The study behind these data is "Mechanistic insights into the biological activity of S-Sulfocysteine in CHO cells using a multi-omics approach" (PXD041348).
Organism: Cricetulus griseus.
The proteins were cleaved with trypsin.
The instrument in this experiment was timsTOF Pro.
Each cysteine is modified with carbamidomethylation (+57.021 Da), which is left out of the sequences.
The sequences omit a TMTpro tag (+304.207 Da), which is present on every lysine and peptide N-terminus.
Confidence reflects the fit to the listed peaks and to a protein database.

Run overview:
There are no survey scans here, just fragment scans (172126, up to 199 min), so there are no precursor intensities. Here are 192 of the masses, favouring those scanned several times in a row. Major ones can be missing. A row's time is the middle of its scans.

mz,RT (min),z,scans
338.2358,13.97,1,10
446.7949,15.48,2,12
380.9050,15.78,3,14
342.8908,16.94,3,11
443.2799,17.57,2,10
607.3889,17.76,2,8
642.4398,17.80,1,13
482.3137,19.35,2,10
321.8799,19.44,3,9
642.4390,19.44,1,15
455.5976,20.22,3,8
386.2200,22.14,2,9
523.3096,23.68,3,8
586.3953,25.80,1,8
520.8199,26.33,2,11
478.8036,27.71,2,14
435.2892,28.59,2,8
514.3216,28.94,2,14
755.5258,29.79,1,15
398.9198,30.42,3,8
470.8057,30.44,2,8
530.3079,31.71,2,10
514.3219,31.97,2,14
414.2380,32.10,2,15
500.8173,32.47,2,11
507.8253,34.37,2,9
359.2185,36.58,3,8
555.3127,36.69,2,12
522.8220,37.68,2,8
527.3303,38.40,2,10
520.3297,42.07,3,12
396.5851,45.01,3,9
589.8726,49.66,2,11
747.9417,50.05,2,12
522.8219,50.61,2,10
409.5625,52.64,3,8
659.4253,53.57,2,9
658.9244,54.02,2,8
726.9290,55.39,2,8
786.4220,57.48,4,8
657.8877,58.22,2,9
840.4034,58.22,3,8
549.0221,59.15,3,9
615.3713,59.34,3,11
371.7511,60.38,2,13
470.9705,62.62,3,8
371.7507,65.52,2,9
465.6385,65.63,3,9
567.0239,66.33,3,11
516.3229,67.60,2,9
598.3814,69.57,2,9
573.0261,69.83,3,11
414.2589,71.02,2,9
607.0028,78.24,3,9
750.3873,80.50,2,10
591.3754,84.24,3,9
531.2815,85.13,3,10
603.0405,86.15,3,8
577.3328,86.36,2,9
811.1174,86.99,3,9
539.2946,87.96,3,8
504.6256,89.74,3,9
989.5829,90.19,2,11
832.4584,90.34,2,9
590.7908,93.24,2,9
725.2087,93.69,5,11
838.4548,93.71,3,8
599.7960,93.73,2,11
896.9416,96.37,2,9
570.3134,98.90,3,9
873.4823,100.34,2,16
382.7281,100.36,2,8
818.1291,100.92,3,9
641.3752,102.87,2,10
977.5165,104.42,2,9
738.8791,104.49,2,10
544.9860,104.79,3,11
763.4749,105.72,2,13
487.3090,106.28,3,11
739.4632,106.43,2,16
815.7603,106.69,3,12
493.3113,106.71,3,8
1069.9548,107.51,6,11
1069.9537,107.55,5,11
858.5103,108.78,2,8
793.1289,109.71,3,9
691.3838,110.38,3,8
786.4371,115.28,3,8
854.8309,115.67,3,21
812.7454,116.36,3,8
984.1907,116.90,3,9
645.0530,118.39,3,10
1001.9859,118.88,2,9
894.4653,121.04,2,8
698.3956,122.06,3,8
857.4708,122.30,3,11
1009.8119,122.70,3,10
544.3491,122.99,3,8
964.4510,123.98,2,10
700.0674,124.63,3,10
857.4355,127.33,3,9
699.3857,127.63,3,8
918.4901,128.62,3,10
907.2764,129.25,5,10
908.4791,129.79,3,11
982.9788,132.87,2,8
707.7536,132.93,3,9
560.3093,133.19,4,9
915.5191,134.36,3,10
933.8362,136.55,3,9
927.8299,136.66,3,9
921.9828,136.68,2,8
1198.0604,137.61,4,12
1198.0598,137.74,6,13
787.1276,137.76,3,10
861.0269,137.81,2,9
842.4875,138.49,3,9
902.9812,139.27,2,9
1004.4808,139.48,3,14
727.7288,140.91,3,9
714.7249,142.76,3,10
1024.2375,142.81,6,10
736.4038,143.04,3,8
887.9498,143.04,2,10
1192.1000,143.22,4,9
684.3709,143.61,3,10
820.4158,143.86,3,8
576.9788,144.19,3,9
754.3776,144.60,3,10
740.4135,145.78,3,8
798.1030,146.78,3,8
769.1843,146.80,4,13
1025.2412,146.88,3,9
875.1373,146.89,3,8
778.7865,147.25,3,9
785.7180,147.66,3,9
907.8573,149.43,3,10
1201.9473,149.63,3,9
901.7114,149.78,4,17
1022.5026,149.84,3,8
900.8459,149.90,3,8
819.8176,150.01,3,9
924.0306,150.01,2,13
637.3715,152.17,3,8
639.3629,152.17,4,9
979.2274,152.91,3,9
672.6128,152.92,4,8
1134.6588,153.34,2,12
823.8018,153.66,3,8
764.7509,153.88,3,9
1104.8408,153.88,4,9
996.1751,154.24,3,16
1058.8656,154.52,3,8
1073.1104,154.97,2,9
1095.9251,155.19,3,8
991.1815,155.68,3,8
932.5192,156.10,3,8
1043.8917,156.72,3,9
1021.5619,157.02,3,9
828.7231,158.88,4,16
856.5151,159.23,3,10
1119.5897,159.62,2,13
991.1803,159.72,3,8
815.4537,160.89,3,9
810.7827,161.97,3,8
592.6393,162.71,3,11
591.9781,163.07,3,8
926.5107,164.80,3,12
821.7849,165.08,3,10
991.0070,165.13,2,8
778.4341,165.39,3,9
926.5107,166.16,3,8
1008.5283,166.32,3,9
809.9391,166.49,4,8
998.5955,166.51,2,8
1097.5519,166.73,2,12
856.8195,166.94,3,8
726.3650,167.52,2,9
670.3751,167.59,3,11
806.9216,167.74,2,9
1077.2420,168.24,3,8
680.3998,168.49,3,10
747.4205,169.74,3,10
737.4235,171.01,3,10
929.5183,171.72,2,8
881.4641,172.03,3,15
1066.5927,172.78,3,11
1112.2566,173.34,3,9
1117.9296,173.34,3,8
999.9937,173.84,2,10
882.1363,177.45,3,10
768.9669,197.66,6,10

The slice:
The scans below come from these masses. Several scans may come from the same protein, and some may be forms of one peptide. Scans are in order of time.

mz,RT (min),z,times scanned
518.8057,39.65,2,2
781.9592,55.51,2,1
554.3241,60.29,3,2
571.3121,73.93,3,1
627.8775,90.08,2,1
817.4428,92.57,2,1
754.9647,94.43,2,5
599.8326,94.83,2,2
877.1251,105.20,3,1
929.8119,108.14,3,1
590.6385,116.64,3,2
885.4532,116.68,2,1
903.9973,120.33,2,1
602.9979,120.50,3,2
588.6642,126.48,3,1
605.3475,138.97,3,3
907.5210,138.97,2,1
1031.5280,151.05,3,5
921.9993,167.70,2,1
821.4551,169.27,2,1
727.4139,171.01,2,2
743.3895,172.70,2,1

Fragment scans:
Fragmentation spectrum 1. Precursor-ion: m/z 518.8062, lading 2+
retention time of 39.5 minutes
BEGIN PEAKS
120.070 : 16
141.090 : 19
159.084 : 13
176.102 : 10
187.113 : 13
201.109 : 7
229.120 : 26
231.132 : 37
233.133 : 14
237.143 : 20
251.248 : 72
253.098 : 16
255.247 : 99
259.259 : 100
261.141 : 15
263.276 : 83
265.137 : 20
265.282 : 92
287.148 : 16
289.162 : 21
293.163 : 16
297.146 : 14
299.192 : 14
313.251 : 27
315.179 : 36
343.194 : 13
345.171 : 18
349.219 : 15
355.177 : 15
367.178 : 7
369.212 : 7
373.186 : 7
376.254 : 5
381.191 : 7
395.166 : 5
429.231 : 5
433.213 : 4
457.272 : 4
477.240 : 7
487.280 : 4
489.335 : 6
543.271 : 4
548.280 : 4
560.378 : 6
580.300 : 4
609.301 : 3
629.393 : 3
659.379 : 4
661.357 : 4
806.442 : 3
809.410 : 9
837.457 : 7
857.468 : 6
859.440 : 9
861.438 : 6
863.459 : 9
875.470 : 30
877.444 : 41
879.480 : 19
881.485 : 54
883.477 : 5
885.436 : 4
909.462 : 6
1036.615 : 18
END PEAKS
Putative peptide: ALASTGGR (0.90)
Fragment matches: [(289.162, "y3"), (373.186, "y4-17"), (376.254, "b1"), (477.240, "y5"), (489.335, "b2"), (548.280, "y6"), (560.378, "b3"), (629.393, "b4-18"), (661.357, "y7")]

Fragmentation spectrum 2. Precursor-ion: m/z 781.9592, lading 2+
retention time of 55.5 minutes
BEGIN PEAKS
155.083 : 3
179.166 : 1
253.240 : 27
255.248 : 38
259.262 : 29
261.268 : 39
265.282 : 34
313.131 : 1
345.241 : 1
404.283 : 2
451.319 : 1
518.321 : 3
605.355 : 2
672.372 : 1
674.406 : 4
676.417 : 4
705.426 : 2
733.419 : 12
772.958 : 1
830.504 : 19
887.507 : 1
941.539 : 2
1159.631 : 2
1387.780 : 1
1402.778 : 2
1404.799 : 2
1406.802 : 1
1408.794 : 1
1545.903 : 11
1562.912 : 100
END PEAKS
Putative peptide: VNSQPGPQK (0.90)
Fragment matches: [(404.283, "b1"), (451.319, "y1"), (518.321, "b2"), (605.355, "b3"), (733.419, "b4"), (772.958, "precursor-18^2"), (830.504, "y5"), (887.507, "b6"), (941.539, "y6-17"), (1159.631, "y8"), (1562.912, "precursor")]

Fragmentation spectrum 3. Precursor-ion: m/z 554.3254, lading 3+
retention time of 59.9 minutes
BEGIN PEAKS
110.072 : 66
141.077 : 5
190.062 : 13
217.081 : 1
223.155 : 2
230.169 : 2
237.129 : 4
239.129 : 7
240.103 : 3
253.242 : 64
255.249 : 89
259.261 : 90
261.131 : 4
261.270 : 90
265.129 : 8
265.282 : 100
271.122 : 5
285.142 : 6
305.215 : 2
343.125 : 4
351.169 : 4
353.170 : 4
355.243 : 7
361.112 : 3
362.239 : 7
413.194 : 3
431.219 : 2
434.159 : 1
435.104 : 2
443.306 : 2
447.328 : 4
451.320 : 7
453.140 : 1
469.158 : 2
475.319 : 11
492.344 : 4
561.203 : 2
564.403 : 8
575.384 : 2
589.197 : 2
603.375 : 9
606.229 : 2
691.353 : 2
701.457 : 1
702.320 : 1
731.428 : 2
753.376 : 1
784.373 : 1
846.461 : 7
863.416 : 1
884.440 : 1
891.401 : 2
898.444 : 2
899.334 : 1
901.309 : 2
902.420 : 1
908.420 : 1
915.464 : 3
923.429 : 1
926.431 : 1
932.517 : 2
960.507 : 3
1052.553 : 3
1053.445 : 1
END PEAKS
Putative peptide: GLQQDNHLK (0.99)
Fragment matches: [(110.072, "immonium H"), (305.215, "intact tag"), (362.239, "b1"), (447.328, "a2"), (451.320, "y1"), (475.319, "b2"), (564.403, "y2"), (575.384, "a3"), (603.375, "b3"), (701.457, "y3"), (731.428, "b4"), (846.461, "b5"), (960.507, "b6")]

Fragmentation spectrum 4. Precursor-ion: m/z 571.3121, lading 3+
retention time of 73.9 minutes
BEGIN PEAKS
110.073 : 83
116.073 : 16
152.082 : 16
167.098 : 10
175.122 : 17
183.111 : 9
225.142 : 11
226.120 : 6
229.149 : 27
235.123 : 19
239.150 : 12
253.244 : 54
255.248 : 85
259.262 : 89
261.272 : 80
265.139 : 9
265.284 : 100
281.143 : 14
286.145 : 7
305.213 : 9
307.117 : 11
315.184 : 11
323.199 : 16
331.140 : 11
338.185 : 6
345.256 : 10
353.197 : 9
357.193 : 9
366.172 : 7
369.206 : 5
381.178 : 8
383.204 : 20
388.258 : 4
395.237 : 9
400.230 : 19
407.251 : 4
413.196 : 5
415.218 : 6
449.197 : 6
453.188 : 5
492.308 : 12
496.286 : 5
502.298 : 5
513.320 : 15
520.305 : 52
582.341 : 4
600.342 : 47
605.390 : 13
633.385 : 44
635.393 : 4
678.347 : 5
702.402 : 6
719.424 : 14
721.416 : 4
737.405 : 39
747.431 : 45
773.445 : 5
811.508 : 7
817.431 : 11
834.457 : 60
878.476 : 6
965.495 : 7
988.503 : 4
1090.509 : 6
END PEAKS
Putative peptide: TNLNMPHSLPQR (0.99)
Fragment matches: [(110.073, "immonium H"), (175.122, "y1"), (226.120, "int(PQ)"), (305.213, "intact tag"), (338.185, "int(HSL)"), (369.206, "y6^2"), (383.204, "y3-17"), (400.230, "y3"), (453.188, "int(MPHS)"), (492.308, "a2"), (496.286, "y4-17"), (502.298, "b2-18"), (513.320, "y4"), (520.305, "b2"), (582.341, "y5-18"), (600.342, "y5"), (605.390, "a3"), (633.385, "b3"), (737.405, "y6"), (747.431, "b4"), (817.431, "y7-17"), (834.457, "y7"), (878.476, "b5"), (965.495, "y8")]

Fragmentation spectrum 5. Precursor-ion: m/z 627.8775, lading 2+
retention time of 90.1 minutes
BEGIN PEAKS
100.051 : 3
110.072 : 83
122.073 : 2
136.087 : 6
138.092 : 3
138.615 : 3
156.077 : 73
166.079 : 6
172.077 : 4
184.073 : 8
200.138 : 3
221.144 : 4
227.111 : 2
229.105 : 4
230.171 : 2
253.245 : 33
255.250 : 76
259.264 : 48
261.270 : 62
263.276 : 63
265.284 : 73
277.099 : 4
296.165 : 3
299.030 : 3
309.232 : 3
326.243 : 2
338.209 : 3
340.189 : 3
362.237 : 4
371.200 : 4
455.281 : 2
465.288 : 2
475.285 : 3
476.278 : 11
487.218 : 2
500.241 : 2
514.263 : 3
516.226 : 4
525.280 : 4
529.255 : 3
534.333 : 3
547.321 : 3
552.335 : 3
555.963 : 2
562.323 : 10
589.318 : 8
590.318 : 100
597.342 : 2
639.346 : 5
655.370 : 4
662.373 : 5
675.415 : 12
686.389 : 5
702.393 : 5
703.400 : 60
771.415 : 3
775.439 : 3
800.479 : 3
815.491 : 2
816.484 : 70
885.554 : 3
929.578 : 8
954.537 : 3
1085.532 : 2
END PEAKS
Putative peptide: GNNILIVAH (0.99)
Fragment matches: [(110.072, "immonium H"), (156.077, "y1"), (227.111, "y2"), (326.243, "int(LIV)"), (362.237, "b1"), (476.278, "b2"), (562.323, "a3"), (590.318, "b3"), (686.389, "b4-17"), (703.400, "b4"), (816.484, "b5"), (929.578, "b6")]

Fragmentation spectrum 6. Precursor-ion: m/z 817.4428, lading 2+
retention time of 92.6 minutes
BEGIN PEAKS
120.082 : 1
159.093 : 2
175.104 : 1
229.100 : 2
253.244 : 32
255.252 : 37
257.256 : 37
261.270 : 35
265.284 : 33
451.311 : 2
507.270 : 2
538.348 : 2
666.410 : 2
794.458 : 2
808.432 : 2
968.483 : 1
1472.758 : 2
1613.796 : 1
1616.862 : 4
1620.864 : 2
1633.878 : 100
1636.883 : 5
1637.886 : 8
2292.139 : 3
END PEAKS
Putative peptide: SDFWQQSK (0.90)
Fragment matches: [(120.082, "immonium F"), (159.093, "immonium W"), (451.311, "y1"), (507.270, "b2"), (538.348, "y2"), (666.410, "y3"), (794.458, "y4"), (808.432, "precursor-18^2"), (968.483, "b5"), (1633.878, "precursor")]

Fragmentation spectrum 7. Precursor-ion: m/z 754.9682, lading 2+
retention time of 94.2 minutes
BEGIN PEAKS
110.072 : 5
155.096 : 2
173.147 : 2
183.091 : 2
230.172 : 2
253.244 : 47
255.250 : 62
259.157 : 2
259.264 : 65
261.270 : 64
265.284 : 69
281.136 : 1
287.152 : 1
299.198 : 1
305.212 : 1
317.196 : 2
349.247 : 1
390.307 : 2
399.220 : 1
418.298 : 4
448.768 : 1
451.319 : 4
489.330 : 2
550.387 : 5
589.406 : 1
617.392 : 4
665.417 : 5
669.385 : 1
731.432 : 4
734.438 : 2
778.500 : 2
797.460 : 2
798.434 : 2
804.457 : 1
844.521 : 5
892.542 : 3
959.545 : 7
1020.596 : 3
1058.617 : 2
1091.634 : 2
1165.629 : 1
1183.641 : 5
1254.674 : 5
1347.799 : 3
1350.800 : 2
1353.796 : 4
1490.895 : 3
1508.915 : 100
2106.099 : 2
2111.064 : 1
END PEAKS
Putative peptide: LAQNIDVK (0.90)
Fragment matches: [(305.212, "intact tag"), (390.307, "a1"), (418.298, "b1"), (451.319, "y1"), (489.330, "b2"), (550.387, "y2"), (589.406, "a3"), (617.392, "b3"), (665.417, "y3"), (731.432, "b4"), (778.500, "y4"), (844.521, "b5"), (892.542, "y5"), (959.545, "b6"), (1020.596, "y6"), (1058.617, "b7"), (1091.634, "y7")]
Probable co-eluting peptide: GLGHQVATDALVAM(ox)EK/3 at m/z 755.42, with b5 797.460, y4 798.434, b9 1183.641, b10 1254.674

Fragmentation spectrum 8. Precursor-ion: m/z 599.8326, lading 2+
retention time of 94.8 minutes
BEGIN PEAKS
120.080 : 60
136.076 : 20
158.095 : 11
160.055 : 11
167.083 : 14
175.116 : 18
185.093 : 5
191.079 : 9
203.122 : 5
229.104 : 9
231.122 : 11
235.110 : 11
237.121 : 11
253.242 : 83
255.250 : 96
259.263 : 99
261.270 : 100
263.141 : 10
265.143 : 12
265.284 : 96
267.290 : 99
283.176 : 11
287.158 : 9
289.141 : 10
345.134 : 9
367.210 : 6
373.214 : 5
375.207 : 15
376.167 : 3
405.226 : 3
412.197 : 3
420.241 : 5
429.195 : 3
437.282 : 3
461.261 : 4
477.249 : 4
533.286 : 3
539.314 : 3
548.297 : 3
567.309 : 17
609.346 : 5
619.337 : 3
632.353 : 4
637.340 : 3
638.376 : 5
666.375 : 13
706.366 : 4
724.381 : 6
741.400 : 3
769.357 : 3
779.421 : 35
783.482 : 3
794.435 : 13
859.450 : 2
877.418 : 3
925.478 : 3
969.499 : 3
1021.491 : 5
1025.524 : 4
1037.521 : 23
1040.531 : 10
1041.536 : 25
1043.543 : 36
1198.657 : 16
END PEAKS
Putative peptide: DFVQMVR (0.99)
Fragment matches: [(120.080, "immonium F"), (158.095, "y1-17"), (175.116, "y1"), (405.226, "y3"), (420.241, "b1"), (533.286, "y4"), (539.314, "a2"), (567.309, "b2"), (632.353, "y5"), (638.376, "a3"), (666.375, "b3"), (779.421, "y6"), (794.435, "b4"), (925.478, "b5"), (1198.657, "precursor")]

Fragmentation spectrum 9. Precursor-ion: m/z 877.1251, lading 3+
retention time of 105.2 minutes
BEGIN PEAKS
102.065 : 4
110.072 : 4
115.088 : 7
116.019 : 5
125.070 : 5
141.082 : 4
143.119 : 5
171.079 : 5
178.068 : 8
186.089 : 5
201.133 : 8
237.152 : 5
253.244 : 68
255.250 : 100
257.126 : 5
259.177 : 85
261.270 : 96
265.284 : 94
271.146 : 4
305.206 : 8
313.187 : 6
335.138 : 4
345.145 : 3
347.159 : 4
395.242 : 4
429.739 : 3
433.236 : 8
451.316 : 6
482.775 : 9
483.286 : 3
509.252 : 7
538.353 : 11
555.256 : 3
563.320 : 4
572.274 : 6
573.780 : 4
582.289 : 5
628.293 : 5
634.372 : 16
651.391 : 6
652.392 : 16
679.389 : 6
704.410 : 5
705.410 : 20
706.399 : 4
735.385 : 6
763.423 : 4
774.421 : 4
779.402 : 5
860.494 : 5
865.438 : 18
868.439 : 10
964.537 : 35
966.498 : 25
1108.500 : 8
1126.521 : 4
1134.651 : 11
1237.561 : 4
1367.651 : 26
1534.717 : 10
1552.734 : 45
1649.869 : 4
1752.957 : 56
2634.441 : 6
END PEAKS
Putative peptide: SLEACTCQLQGLSPQNSK (0.99)
Fragment matches: [(451.316, "y1"), (482.775, "y6^2"), (538.353, "y2"), (634.372, "b3"), (652.392, "y3"), (679.389, "y10-18^2"), (705.410, "b4"), (763.423, "y4-17"), (860.494, "y5-17"), (865.438, "b5"), (964.537, "y6"), (966.498, "b6"), (1108.500, "b7-18"), (1126.521, "b7"), (1134.651, "y8"), (1237.561, "b8-17"), (1367.651, "b9"), (1534.717, "b11-18"), (1552.734, "b11")]

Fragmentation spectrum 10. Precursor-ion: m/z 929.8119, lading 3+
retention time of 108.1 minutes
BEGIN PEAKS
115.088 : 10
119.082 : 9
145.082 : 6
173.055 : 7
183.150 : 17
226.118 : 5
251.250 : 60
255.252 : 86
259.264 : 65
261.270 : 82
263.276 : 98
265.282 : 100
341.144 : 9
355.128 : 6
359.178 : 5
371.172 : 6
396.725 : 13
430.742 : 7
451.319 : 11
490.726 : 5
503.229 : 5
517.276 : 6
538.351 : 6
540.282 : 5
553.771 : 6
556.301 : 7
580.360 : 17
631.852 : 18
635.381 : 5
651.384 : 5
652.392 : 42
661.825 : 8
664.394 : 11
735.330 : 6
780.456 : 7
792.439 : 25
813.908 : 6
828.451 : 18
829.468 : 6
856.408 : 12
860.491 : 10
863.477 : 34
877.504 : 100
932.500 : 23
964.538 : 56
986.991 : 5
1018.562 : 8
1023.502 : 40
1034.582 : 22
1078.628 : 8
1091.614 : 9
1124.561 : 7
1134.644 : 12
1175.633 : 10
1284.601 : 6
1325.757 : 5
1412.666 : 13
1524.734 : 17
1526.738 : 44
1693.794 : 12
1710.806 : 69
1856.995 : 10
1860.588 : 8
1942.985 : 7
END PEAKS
Compared with scan 9, this peptide measures about 158.06 Da heavier. The peaks in common include scan 9's y1, y2, y3, y6 and y8. Shifted by that mass: that scan's b3 to 792.439 (b5 here), b4 to 863.477 (b6 here), b5 to 1023.502 (b7 here), b6 to 1124.561 (b8 here), b7 to 1284.601 (b9 here).
Putative peptide: ASSLEACTCQLQGLSPQNSK (0.99)
Fragment matches: [(430.742, "y5-17^2"), (451.319, "y1"), (503.229, "int(TCQL)"), (538.351, "y2"), (631.852, "y9^2"), (652.392, "y3"), (780.456, "y4"), (792.439, "b5"), (860.491, "y5-17"), (863.477, "b6"), (877.504, "y5"), (964.538, "y6"), (1023.502, "b7"), (1124.561, "b8"), (1134.644, "y8"), (1284.601, "b9"), (1693.794, "b13-17"), (1710.806, "b13")]

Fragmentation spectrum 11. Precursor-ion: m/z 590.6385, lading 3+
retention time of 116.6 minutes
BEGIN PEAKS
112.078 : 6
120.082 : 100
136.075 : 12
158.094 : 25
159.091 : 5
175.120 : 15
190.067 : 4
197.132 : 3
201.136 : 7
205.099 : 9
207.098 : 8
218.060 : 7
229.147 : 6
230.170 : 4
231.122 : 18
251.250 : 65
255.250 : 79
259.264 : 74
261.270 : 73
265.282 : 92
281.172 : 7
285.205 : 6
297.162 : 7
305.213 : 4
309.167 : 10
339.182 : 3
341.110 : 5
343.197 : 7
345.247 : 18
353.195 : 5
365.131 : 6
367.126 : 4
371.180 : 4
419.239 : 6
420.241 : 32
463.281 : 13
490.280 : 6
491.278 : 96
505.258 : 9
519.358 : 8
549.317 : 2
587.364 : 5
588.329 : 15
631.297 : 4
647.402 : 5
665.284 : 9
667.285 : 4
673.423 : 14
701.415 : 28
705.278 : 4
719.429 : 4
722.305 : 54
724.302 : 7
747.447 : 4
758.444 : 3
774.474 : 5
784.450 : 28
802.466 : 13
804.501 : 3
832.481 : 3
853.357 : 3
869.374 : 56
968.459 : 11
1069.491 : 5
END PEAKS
Putative peptide: DAPITVFGCMQAR (0.99)
Fragment matches: [(120.082, "immonium F"), (158.094, "y1-17"), (175.120, "y1"), (205.099, "int(FG)"), (218.060, "int(GC)"), (305.213, "intact tag"), (420.241, "b1"), (463.281, "a2"), (491.278, "b2"), (505.258, "y4"), (588.329, "b3"), (665.284, "y5"), (673.423, "a4"), (701.415, "b4"), (705.278, "y6-17"), (722.305, "y6"), (784.450, "b5-18"), (802.466, "b5"), (869.374, "y7"), (1069.491, "y9")]

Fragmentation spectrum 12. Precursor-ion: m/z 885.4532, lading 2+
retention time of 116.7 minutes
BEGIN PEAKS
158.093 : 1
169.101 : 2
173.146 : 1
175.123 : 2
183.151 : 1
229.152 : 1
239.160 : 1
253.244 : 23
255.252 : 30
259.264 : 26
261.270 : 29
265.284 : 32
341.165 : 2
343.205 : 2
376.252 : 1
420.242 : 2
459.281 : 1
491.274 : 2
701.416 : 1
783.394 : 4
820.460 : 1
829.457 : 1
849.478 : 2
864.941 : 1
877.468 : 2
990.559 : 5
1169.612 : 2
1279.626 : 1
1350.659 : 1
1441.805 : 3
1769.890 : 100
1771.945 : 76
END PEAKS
The same neutral mass as scan 11, in a different charge state and at about the same time. Shared peaks include scan 11's b1, b2 and b4.
Putative peptide: DAPITVFGCMQAR (0.90)
Fragment matches: [(158.093, "y1-17"), (420.242, "b1"), (491.274, "b2"), (701.416, "b4"), (1279.626, "y11"), (1350.659, "y12"), (1769.890, "precursor")]

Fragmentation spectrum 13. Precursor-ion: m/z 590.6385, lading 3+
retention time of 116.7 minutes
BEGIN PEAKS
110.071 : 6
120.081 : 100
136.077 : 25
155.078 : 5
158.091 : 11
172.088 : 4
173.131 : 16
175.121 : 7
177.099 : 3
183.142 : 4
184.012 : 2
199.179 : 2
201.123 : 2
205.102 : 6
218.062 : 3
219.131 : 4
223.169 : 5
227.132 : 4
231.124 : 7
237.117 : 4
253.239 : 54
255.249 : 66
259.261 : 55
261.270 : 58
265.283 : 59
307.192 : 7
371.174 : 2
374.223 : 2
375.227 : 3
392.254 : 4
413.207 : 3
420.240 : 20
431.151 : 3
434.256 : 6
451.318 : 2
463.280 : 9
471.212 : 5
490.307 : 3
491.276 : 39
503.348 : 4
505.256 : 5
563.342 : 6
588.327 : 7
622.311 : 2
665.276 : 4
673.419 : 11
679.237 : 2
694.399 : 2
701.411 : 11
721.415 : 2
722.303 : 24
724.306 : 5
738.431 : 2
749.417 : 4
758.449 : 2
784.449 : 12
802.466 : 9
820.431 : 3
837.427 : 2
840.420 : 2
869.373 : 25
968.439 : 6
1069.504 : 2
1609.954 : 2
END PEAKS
Same precursor as scan 11 and at about the same time. Shared peaks include scan 11's b4, b5, y1, y4, y5, y6, y7 and y9.
Putative peptide: DAPITVFGCMQAR (0.99)
Fragment matches: [(120.081, "immonium F"), (158.091, "y1-17"), (175.121, "y1"), (420.240, "b1"), (463.280, "a2"), (491.276, "b2"), (505.256, "y4"), (588.327, "b3"), (665.276, "y5"), (673.419, "a4"), (701.411, "b4"), (722.303, "y6"), (784.449, "b5-18"), (802.466, "b5"), (869.373, "y7"), (968.439, "y8"), (1069.504, "y9")]

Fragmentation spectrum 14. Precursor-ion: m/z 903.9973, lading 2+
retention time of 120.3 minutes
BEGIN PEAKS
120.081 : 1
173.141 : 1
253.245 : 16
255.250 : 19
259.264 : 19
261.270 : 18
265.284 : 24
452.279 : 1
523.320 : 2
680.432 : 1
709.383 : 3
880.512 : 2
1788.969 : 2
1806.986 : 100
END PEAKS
Putative peptide: FAADFAAEAASK (0.90)
Fragment matches: [(120.081, "immonium F"), (452.279, "b1"), (523.320, "b2"), (680.432, "y4"), (709.383, "b4"), (880.512, "y6"), (1806.986, "precursor")]

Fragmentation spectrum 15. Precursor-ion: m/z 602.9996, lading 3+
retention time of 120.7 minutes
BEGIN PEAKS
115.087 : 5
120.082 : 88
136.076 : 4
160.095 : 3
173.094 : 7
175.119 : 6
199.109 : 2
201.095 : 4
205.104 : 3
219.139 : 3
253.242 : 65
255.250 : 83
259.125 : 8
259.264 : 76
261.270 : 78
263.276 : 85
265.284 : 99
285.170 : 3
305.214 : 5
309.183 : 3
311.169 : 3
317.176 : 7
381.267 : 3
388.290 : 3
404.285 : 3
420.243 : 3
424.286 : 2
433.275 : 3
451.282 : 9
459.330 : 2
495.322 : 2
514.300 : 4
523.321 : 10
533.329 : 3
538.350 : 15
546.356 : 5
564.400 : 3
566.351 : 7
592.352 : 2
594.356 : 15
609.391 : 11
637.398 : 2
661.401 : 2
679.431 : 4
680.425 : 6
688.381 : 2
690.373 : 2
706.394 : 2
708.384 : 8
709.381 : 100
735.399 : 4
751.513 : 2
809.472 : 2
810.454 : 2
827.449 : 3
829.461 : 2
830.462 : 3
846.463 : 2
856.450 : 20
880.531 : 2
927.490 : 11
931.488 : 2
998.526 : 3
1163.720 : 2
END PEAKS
The same neutral mass as scan 14, at another charge and at about the same time. The peaks in common include scan 14's b2, b4 and y4.
Putative peptide: FAADFAAEAASK (0.99)
Fragment matches: [(120.082, "immonium F"), (305.214, "intact tag"), (424.286, "a1"), (495.322, "a2"), (523.321, "b2"), (538.350, "y2"), (594.356, "b3"), (609.391, "y3"), (680.425, "y4"), (709.381, "b4"), (809.472, "y5"), (856.450, "b5"), (927.490, "b6"), (998.526, "b7")]

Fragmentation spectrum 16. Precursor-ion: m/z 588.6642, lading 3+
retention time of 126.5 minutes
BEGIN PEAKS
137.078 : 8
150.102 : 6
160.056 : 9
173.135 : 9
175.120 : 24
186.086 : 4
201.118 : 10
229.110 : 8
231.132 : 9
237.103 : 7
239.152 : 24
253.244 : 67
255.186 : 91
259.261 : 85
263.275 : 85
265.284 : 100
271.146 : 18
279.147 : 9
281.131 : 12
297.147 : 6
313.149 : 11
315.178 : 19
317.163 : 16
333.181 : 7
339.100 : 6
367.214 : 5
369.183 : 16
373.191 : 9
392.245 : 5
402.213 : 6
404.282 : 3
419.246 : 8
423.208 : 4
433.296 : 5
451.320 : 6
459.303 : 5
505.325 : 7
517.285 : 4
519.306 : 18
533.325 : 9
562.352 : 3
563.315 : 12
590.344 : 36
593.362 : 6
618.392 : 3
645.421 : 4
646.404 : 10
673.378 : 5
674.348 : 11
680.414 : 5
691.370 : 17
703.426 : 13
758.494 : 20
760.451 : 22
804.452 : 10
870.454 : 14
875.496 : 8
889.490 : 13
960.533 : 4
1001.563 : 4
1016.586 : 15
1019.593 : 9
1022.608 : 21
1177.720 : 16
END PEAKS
Putative peptide: VDALGEALQTTVSR (0.99)
Fragment matches: [(175.120, "y1"), (404.282, "b1"), (519.306, "b2"), (562.352, "a3"), (563.315, "y5"), (590.344, "b3"), (674.348, "y6-17"), (691.370, "y6"), (703.426, "b4"), (760.451, "b5"), (804.452, "y7"), (875.496, "y8"), (889.490, "b6"), (960.533, "b7")]

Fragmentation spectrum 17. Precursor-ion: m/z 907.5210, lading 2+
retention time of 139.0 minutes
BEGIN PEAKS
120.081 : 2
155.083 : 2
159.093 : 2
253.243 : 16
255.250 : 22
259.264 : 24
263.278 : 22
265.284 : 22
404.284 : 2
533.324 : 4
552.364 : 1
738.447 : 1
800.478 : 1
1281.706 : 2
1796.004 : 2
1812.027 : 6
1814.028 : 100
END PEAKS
Putative peptide: VEPGLFEWTK (0.90)
Fragment matches: [(120.081, "immonium F"), (159.093, "immonium W"), (404.284, "b1"), (533.324, "b2"), (552.364, "y2"), (738.447, "y3"), (800.478, "b5"), (1281.706, "y8"), (1814.028, "precursor")]

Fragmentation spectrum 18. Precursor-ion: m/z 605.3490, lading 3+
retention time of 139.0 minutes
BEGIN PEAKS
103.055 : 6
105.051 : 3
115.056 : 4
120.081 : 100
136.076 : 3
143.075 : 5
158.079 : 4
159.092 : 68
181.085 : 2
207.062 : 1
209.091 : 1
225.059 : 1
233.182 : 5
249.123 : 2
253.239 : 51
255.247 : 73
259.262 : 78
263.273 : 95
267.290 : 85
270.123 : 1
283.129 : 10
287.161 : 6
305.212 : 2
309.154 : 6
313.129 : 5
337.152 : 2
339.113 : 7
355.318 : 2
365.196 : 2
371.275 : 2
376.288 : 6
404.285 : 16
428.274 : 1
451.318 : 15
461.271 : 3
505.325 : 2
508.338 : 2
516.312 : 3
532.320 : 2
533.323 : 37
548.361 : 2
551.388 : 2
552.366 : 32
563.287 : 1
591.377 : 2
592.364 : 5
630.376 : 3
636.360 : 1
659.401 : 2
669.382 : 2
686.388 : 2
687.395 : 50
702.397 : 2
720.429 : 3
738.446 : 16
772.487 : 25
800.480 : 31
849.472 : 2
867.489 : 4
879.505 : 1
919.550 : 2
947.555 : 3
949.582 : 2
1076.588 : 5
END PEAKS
Same neutral mass as scan 17, at another charge and at about the same time. Recurring here: scan 17's b1, b2, b5, y2 and y3.
Putative peptide: VEPGLFEWTK (0.99)
Fragment matches: [(120.081, "immonium F"), (159.092, "immonium W"), (305.212, "intact tag"), (376.288, "a1"), (404.285, "b1"), (451.318, "y1"), (505.325, "a2"), (533.323, "b2"), (552.366, "y2"), (630.376, "b3"), (659.401, "a4"), (669.382, "b4-18"), (687.395, "b4"), (720.429, "y3-18"), (738.446, "y3"), (772.487, "a5"), (800.480, "b5"), (849.472, "y4-18"), (867.489, "y4"), (919.550, "a6"), (947.555, "b6"), (1076.588, "b7")]

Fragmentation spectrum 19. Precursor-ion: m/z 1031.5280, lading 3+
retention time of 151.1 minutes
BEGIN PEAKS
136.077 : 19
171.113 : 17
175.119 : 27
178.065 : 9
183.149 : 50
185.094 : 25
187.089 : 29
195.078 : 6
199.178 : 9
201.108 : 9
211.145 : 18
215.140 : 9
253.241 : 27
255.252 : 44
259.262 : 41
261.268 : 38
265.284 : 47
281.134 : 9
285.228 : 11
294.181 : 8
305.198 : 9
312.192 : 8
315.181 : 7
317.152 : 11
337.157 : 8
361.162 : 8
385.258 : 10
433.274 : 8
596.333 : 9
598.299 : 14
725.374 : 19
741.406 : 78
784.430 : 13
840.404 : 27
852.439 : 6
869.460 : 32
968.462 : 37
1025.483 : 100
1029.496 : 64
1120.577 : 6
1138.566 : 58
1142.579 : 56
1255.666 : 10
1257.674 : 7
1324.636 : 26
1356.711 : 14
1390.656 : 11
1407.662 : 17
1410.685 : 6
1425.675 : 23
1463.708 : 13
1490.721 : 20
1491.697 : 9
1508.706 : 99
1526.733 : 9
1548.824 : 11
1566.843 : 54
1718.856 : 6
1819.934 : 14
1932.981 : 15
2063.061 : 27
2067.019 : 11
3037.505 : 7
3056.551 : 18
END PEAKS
Putative peptide: QYEDQGLGETTPLTIICQPMQPLR (0.99)
Fragment matches: [(136.077, "immonium Y"), (171.113, "int(GL)"), (175.119, "y1"), (183.149, "int(PL-28)"), (211.145, "int(PL)"), (215.140, "int(LT)"), (294.181, "int(TPL-18)"), (312.192, "int(TPL)"), (385.258, "y3"), (433.274, "b1"), (596.333, "b2"), (725.374, "b3"), (741.406, "y6"), (840.404, "b4"), (852.439, "y7-17"), (869.460, "y7"), (968.462, "b5"), (1025.483, "b6"), (1029.496, "y8"), (1138.566, "b7"), (1142.579, "y9"), (1255.666, "y10"), (1324.636, "b9"), (1356.711, "y11"), (1407.662, "b10-18"), (1425.675, "b10"), (1508.706, "b11-18"), (1526.733, "b11"), (1548.824, "y13-18"), (1566.843, "y13"), (1718.856, "b13-18"), (1932.981, "b15-18")]

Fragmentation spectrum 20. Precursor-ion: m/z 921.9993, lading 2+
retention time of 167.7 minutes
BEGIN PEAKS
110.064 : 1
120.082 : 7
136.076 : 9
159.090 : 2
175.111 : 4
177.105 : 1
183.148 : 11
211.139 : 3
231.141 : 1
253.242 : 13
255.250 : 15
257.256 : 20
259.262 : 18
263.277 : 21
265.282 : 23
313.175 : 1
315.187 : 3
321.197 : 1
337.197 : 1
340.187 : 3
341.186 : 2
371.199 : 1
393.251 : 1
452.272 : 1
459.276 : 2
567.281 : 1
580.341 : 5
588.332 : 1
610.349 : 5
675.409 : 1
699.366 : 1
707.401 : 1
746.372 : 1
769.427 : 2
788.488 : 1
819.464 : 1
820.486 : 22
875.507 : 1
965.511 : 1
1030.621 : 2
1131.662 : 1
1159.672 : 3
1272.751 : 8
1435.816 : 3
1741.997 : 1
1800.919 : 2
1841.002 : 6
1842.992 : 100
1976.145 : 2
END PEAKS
Putative peptide: FSAPLPLELYTSSN (0.90)
Fragment matches: [(120.082, "immonium F"), (136.076, "immonium Y"), (610.349, "b3"), (707.401, "b4"), (820.486, "b5"), (1030.621, "b7"), (1131.662, "a8"), (1159.672, "b8"), (1272.751, "b9"), (1435.816, "b10")]

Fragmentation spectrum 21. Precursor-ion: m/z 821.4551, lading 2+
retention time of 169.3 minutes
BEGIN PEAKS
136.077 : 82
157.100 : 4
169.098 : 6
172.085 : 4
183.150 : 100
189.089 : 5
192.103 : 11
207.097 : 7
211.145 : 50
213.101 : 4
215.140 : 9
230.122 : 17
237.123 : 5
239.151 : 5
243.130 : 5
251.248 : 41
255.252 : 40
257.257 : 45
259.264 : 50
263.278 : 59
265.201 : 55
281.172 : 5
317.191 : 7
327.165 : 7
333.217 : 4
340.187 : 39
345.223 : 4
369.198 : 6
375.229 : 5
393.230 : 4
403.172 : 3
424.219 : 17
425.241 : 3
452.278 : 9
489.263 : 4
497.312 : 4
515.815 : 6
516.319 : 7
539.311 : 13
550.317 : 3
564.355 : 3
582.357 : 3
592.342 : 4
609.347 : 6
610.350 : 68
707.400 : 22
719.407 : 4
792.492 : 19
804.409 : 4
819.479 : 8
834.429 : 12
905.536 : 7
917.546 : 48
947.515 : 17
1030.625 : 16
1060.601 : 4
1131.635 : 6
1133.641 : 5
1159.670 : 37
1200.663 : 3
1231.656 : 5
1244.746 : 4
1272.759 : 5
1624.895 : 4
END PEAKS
Compared with scan 20, the neutral mass is about 201.09 Da lighter. Shared peaks include that scan's b3, b4, b7, b8 and b9.
Putative peptide: FSAPLPLELYTS (0.99)
Fragment matches: [(136.077, "immonium Y"), (189.089, "y2-18"), (207.097, "y2"), (340.187, "int(PLE)"), (452.278, "b1"), (539.311, "b2"), (582.357, "a3"), (592.342, "b3-18"), (610.350, "b3"), (707.400, "b4"), (804.409, "y7-18"), (917.546, "b6"), (1030.625, "b7"), (1159.670, "b8"), (1244.746, "a9"), (1272.759, "b9")]

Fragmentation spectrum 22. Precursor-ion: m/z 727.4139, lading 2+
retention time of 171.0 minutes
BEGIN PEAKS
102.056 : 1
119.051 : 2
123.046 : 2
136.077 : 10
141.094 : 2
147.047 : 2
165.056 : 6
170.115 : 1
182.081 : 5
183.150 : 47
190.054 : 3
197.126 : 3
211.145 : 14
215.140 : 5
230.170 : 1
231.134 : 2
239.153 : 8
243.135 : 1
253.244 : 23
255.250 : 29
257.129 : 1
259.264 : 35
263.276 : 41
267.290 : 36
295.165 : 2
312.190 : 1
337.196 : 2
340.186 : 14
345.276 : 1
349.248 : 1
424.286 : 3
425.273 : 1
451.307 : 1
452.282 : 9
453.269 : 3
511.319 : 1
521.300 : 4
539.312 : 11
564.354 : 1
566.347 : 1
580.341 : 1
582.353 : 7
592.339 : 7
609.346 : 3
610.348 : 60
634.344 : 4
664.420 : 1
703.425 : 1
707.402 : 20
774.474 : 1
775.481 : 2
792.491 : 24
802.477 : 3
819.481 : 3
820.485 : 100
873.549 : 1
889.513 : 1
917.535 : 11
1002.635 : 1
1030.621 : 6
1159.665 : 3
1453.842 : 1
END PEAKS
Relative to scan 21, the neutral mass is about 188.08 Da lighter. The peaks in common include scan 21's b1, b2, b3, b4, b6, b7 and b8.
Putative peptide: FSAPLPLELY (0.99)
Fragment matches: [(102.056, "immonium E"), (136.077, "immonium Y"), (182.081, "y1"), (183.150, "int(PL-28)"), (211.145, "int(PL)"), (215.140, "int(LE-28)"), (243.135, "int(LE)"), (295.165, "y2"), (340.186, "int(PLE)"), (424.286, "a1"), (452.282, "b1"), (453.269, "int(LPLE)"), (511.319, "a2"), (521.300, "b2-18"), (539.312, "b2"), (582.353, "a3"), (592.339, "b3-18"), (610.348, "b3"), (634.344, "y5"), (707.402, "b4"), (792.491, "a5"), (802.477, "b5-18"), (820.485, "b5"), (917.535, "b6"), (1030.621, "b7"), (1159.665, "b8")]

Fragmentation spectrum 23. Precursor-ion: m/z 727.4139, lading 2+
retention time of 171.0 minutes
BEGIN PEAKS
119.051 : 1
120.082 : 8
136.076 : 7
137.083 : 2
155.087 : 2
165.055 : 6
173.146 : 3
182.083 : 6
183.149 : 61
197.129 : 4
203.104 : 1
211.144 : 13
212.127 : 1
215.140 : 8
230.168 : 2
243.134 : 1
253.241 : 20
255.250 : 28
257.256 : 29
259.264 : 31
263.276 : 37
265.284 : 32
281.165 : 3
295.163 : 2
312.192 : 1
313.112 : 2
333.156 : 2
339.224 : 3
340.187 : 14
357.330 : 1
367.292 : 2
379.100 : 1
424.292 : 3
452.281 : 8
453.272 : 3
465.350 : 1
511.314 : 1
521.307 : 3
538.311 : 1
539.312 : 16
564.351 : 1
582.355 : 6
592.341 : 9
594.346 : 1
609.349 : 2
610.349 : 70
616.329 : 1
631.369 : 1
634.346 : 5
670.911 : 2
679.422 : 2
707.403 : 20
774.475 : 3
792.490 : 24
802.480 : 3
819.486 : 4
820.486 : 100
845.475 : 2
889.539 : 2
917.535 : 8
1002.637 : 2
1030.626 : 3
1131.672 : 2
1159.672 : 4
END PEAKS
Same precursor as scan 22 and at about the same time. Shared peaks include that scan's b4, b5, b6, b7, b8, y1, y2 and y5.
Putative peptide: FSAPLPLELY (0.99)
Fragment matches: [(120.082, "immonium F"), (136.076, "immonium Y"), (182.083, "y1"), (183.149, "int(PL-28)"), (211.144, "int(PL)"), (215.140, "int(LE-28)"), (243.134, "int(LE)"), (295.163, "y2"), (340.187, "int(PLE)"), (424.292, "a1"), (452.281, "b1"), (453.272, "int(LPLE)"), (511.314, "a2"), (521.307, "b2-18"), (539.312, "b2"), (582.355, "a3"), (592.341, "b3-18"), (610.349, "b3"), (616.329, "y5-18"), (634.346, "y5"), (707.403, "b4"), (792.490, "a5"), (802.480, "b5-18"), (820.486, "b5"), (889.539, "a6"), (917.535, "b6"), (1030.626, "b7"), (1131.672, "a8"), (1159.672, "b8")]

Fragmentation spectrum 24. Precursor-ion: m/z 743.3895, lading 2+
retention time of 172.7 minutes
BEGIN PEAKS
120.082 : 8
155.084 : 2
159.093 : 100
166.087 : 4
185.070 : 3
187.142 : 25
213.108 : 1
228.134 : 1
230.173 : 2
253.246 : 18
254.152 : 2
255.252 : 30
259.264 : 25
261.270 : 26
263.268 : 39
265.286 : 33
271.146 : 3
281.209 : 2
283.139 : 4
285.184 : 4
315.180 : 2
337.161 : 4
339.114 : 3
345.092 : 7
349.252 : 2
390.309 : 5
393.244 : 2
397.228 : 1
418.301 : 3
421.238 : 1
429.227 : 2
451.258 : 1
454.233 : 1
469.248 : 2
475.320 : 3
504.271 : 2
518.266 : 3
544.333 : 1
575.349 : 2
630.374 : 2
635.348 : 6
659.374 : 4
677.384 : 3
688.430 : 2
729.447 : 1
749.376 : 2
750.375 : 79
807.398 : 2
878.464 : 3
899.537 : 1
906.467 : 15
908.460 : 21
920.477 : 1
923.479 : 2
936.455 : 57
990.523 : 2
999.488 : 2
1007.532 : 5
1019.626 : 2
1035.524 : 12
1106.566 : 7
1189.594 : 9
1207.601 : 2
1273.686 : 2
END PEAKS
Putative peptide: LGCDWVATIF (0.99)
Fragment matches: [(120.082, "immonium F"), (159.093, "immonium W"), (166.087, "y1"), (390.309, "a1"), (418.301, "b1"), (451.258, "y4"), (475.320, "b2"), (635.348, "b3"), (750.375, "b4"), (908.460, "a5"), (936.455, "b5"), (1007.532, "a6"), (1035.524, "b6"), (1106.566, "b7"), (1189.594, "b8-18"), (1207.601, "b8")]

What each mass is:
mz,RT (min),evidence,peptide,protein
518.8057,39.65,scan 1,ALASTGGR,Ubiquitin-associated and SH3 domain-containing protein B (A0A8C2MYV9)
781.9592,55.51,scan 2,VNSQPGPQK,Ubiquitin-associated and SH3 domain-containing protein B (A0A8C2MYV9)
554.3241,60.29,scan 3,GLQQDNHLK,Ubiquitin-associated and SH3 domain-containing protein B (A0A8C2MYV9)
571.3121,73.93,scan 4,TNLNMPHSLPQR,Ubiquitin-associated and SH3 domain-containing protein B (A0A8C2MYV9)
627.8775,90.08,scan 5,GNNILIVAH,Ubiquitin-associated and SH3 domain-containing protein B (A0A8C2MYV9)
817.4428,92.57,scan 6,SDFWQQSK,Ubiquitin-associated and SH3 domain-containing protein B (A0A8C2MYV9)
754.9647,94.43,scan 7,LAQNIDVK,Ubiquitin-associated and SH3 domain-containing protein B (A0A8C2MYV9)
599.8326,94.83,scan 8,DFVQMVR,Ubiquitin-associated and SH3 domain-containing protein B (A0A8C2MYV9)
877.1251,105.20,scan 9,SLEACTCQLQGLSPQNSK,Ubiquitin-associated and SH3 domain-containing protein B (A0A8C2MYV9)
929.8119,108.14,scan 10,ASSLEACTCQLQGLSPQNSK,Ubiquitin-associated and SH3 domain-containing protein B (A0A8C2MYV9)
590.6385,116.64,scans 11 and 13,DAPITVFGCMQAR,Ubiquitin-associated and SH3 domain-containing protein B (A0A8C2MYV9)
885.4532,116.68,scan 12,DAPITVFGCMQAR,Ubiquitin-associated and SH3 domain-containing protein B (A0A8C2MYV9)
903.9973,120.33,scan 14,FAADFAAEAASK,Ubiquitin-associated and SH3 domain-containing protein B (A0A8C2MYV9)
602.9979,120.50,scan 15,FAADFAAEAASK,Ubiquitin-associated and SH3 domain-containing protein B (A0A8C2MYV9)
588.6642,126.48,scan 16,VDALGEALQTTVSR,Ubiquitin-associated and SH3 domain-containing protein B (A0A8C2MYV9)
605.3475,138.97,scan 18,VEPGLFEWTK,Ubiquitin-associated and SH3 domain-containing protein B (A0A8C2MYV9)
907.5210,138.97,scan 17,VEPGLFEWTK,Ubiquitin-associated and SH3 domain-containing protein B (A0A8C2MYV9)
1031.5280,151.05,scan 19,QYEDQGLGETTPLTIICQPMQPLR,Ubiquitin-associated and SH3 domain-containing protein B (A0A8C2MYV9)
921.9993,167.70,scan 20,FSAPLPLELYTSSN,Ubiquitin-associated and SH3 domain-containing protein B (A0A8C2MYV9)
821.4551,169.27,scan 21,FSAPLPLELYTS,Ubiquitin-associated and SH3 domain-containing protein B (A0A8C2MYV9)
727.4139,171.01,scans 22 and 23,FSAPLPLELY,Ubiquitin-associated and SH3 domain-containing protein B (A0A8C2MYV9)
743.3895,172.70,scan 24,LGCDWVATIF,Ubiquitin-associated and SH3 domain-containing protein B (A0A8C2MYV9)

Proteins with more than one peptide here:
- Scans 1, 2, 3, 4, 5, 6, 7, 8, 9, 10, 11, 12, 13, 14, 15, 16, 17, 18, 19, 20, 21, 22, 23 and 24: 19 peptides of Ubiquitin-associated and SH3 domain-containing protein B (A0A8C2MYV9). These scans cover residues 46-53, 94-101, 129-142, 147-160, 177-188, 219-236, 340-372, 406-417, 427-439, 473-481, 484-493 and 557-592 of its 638 residues.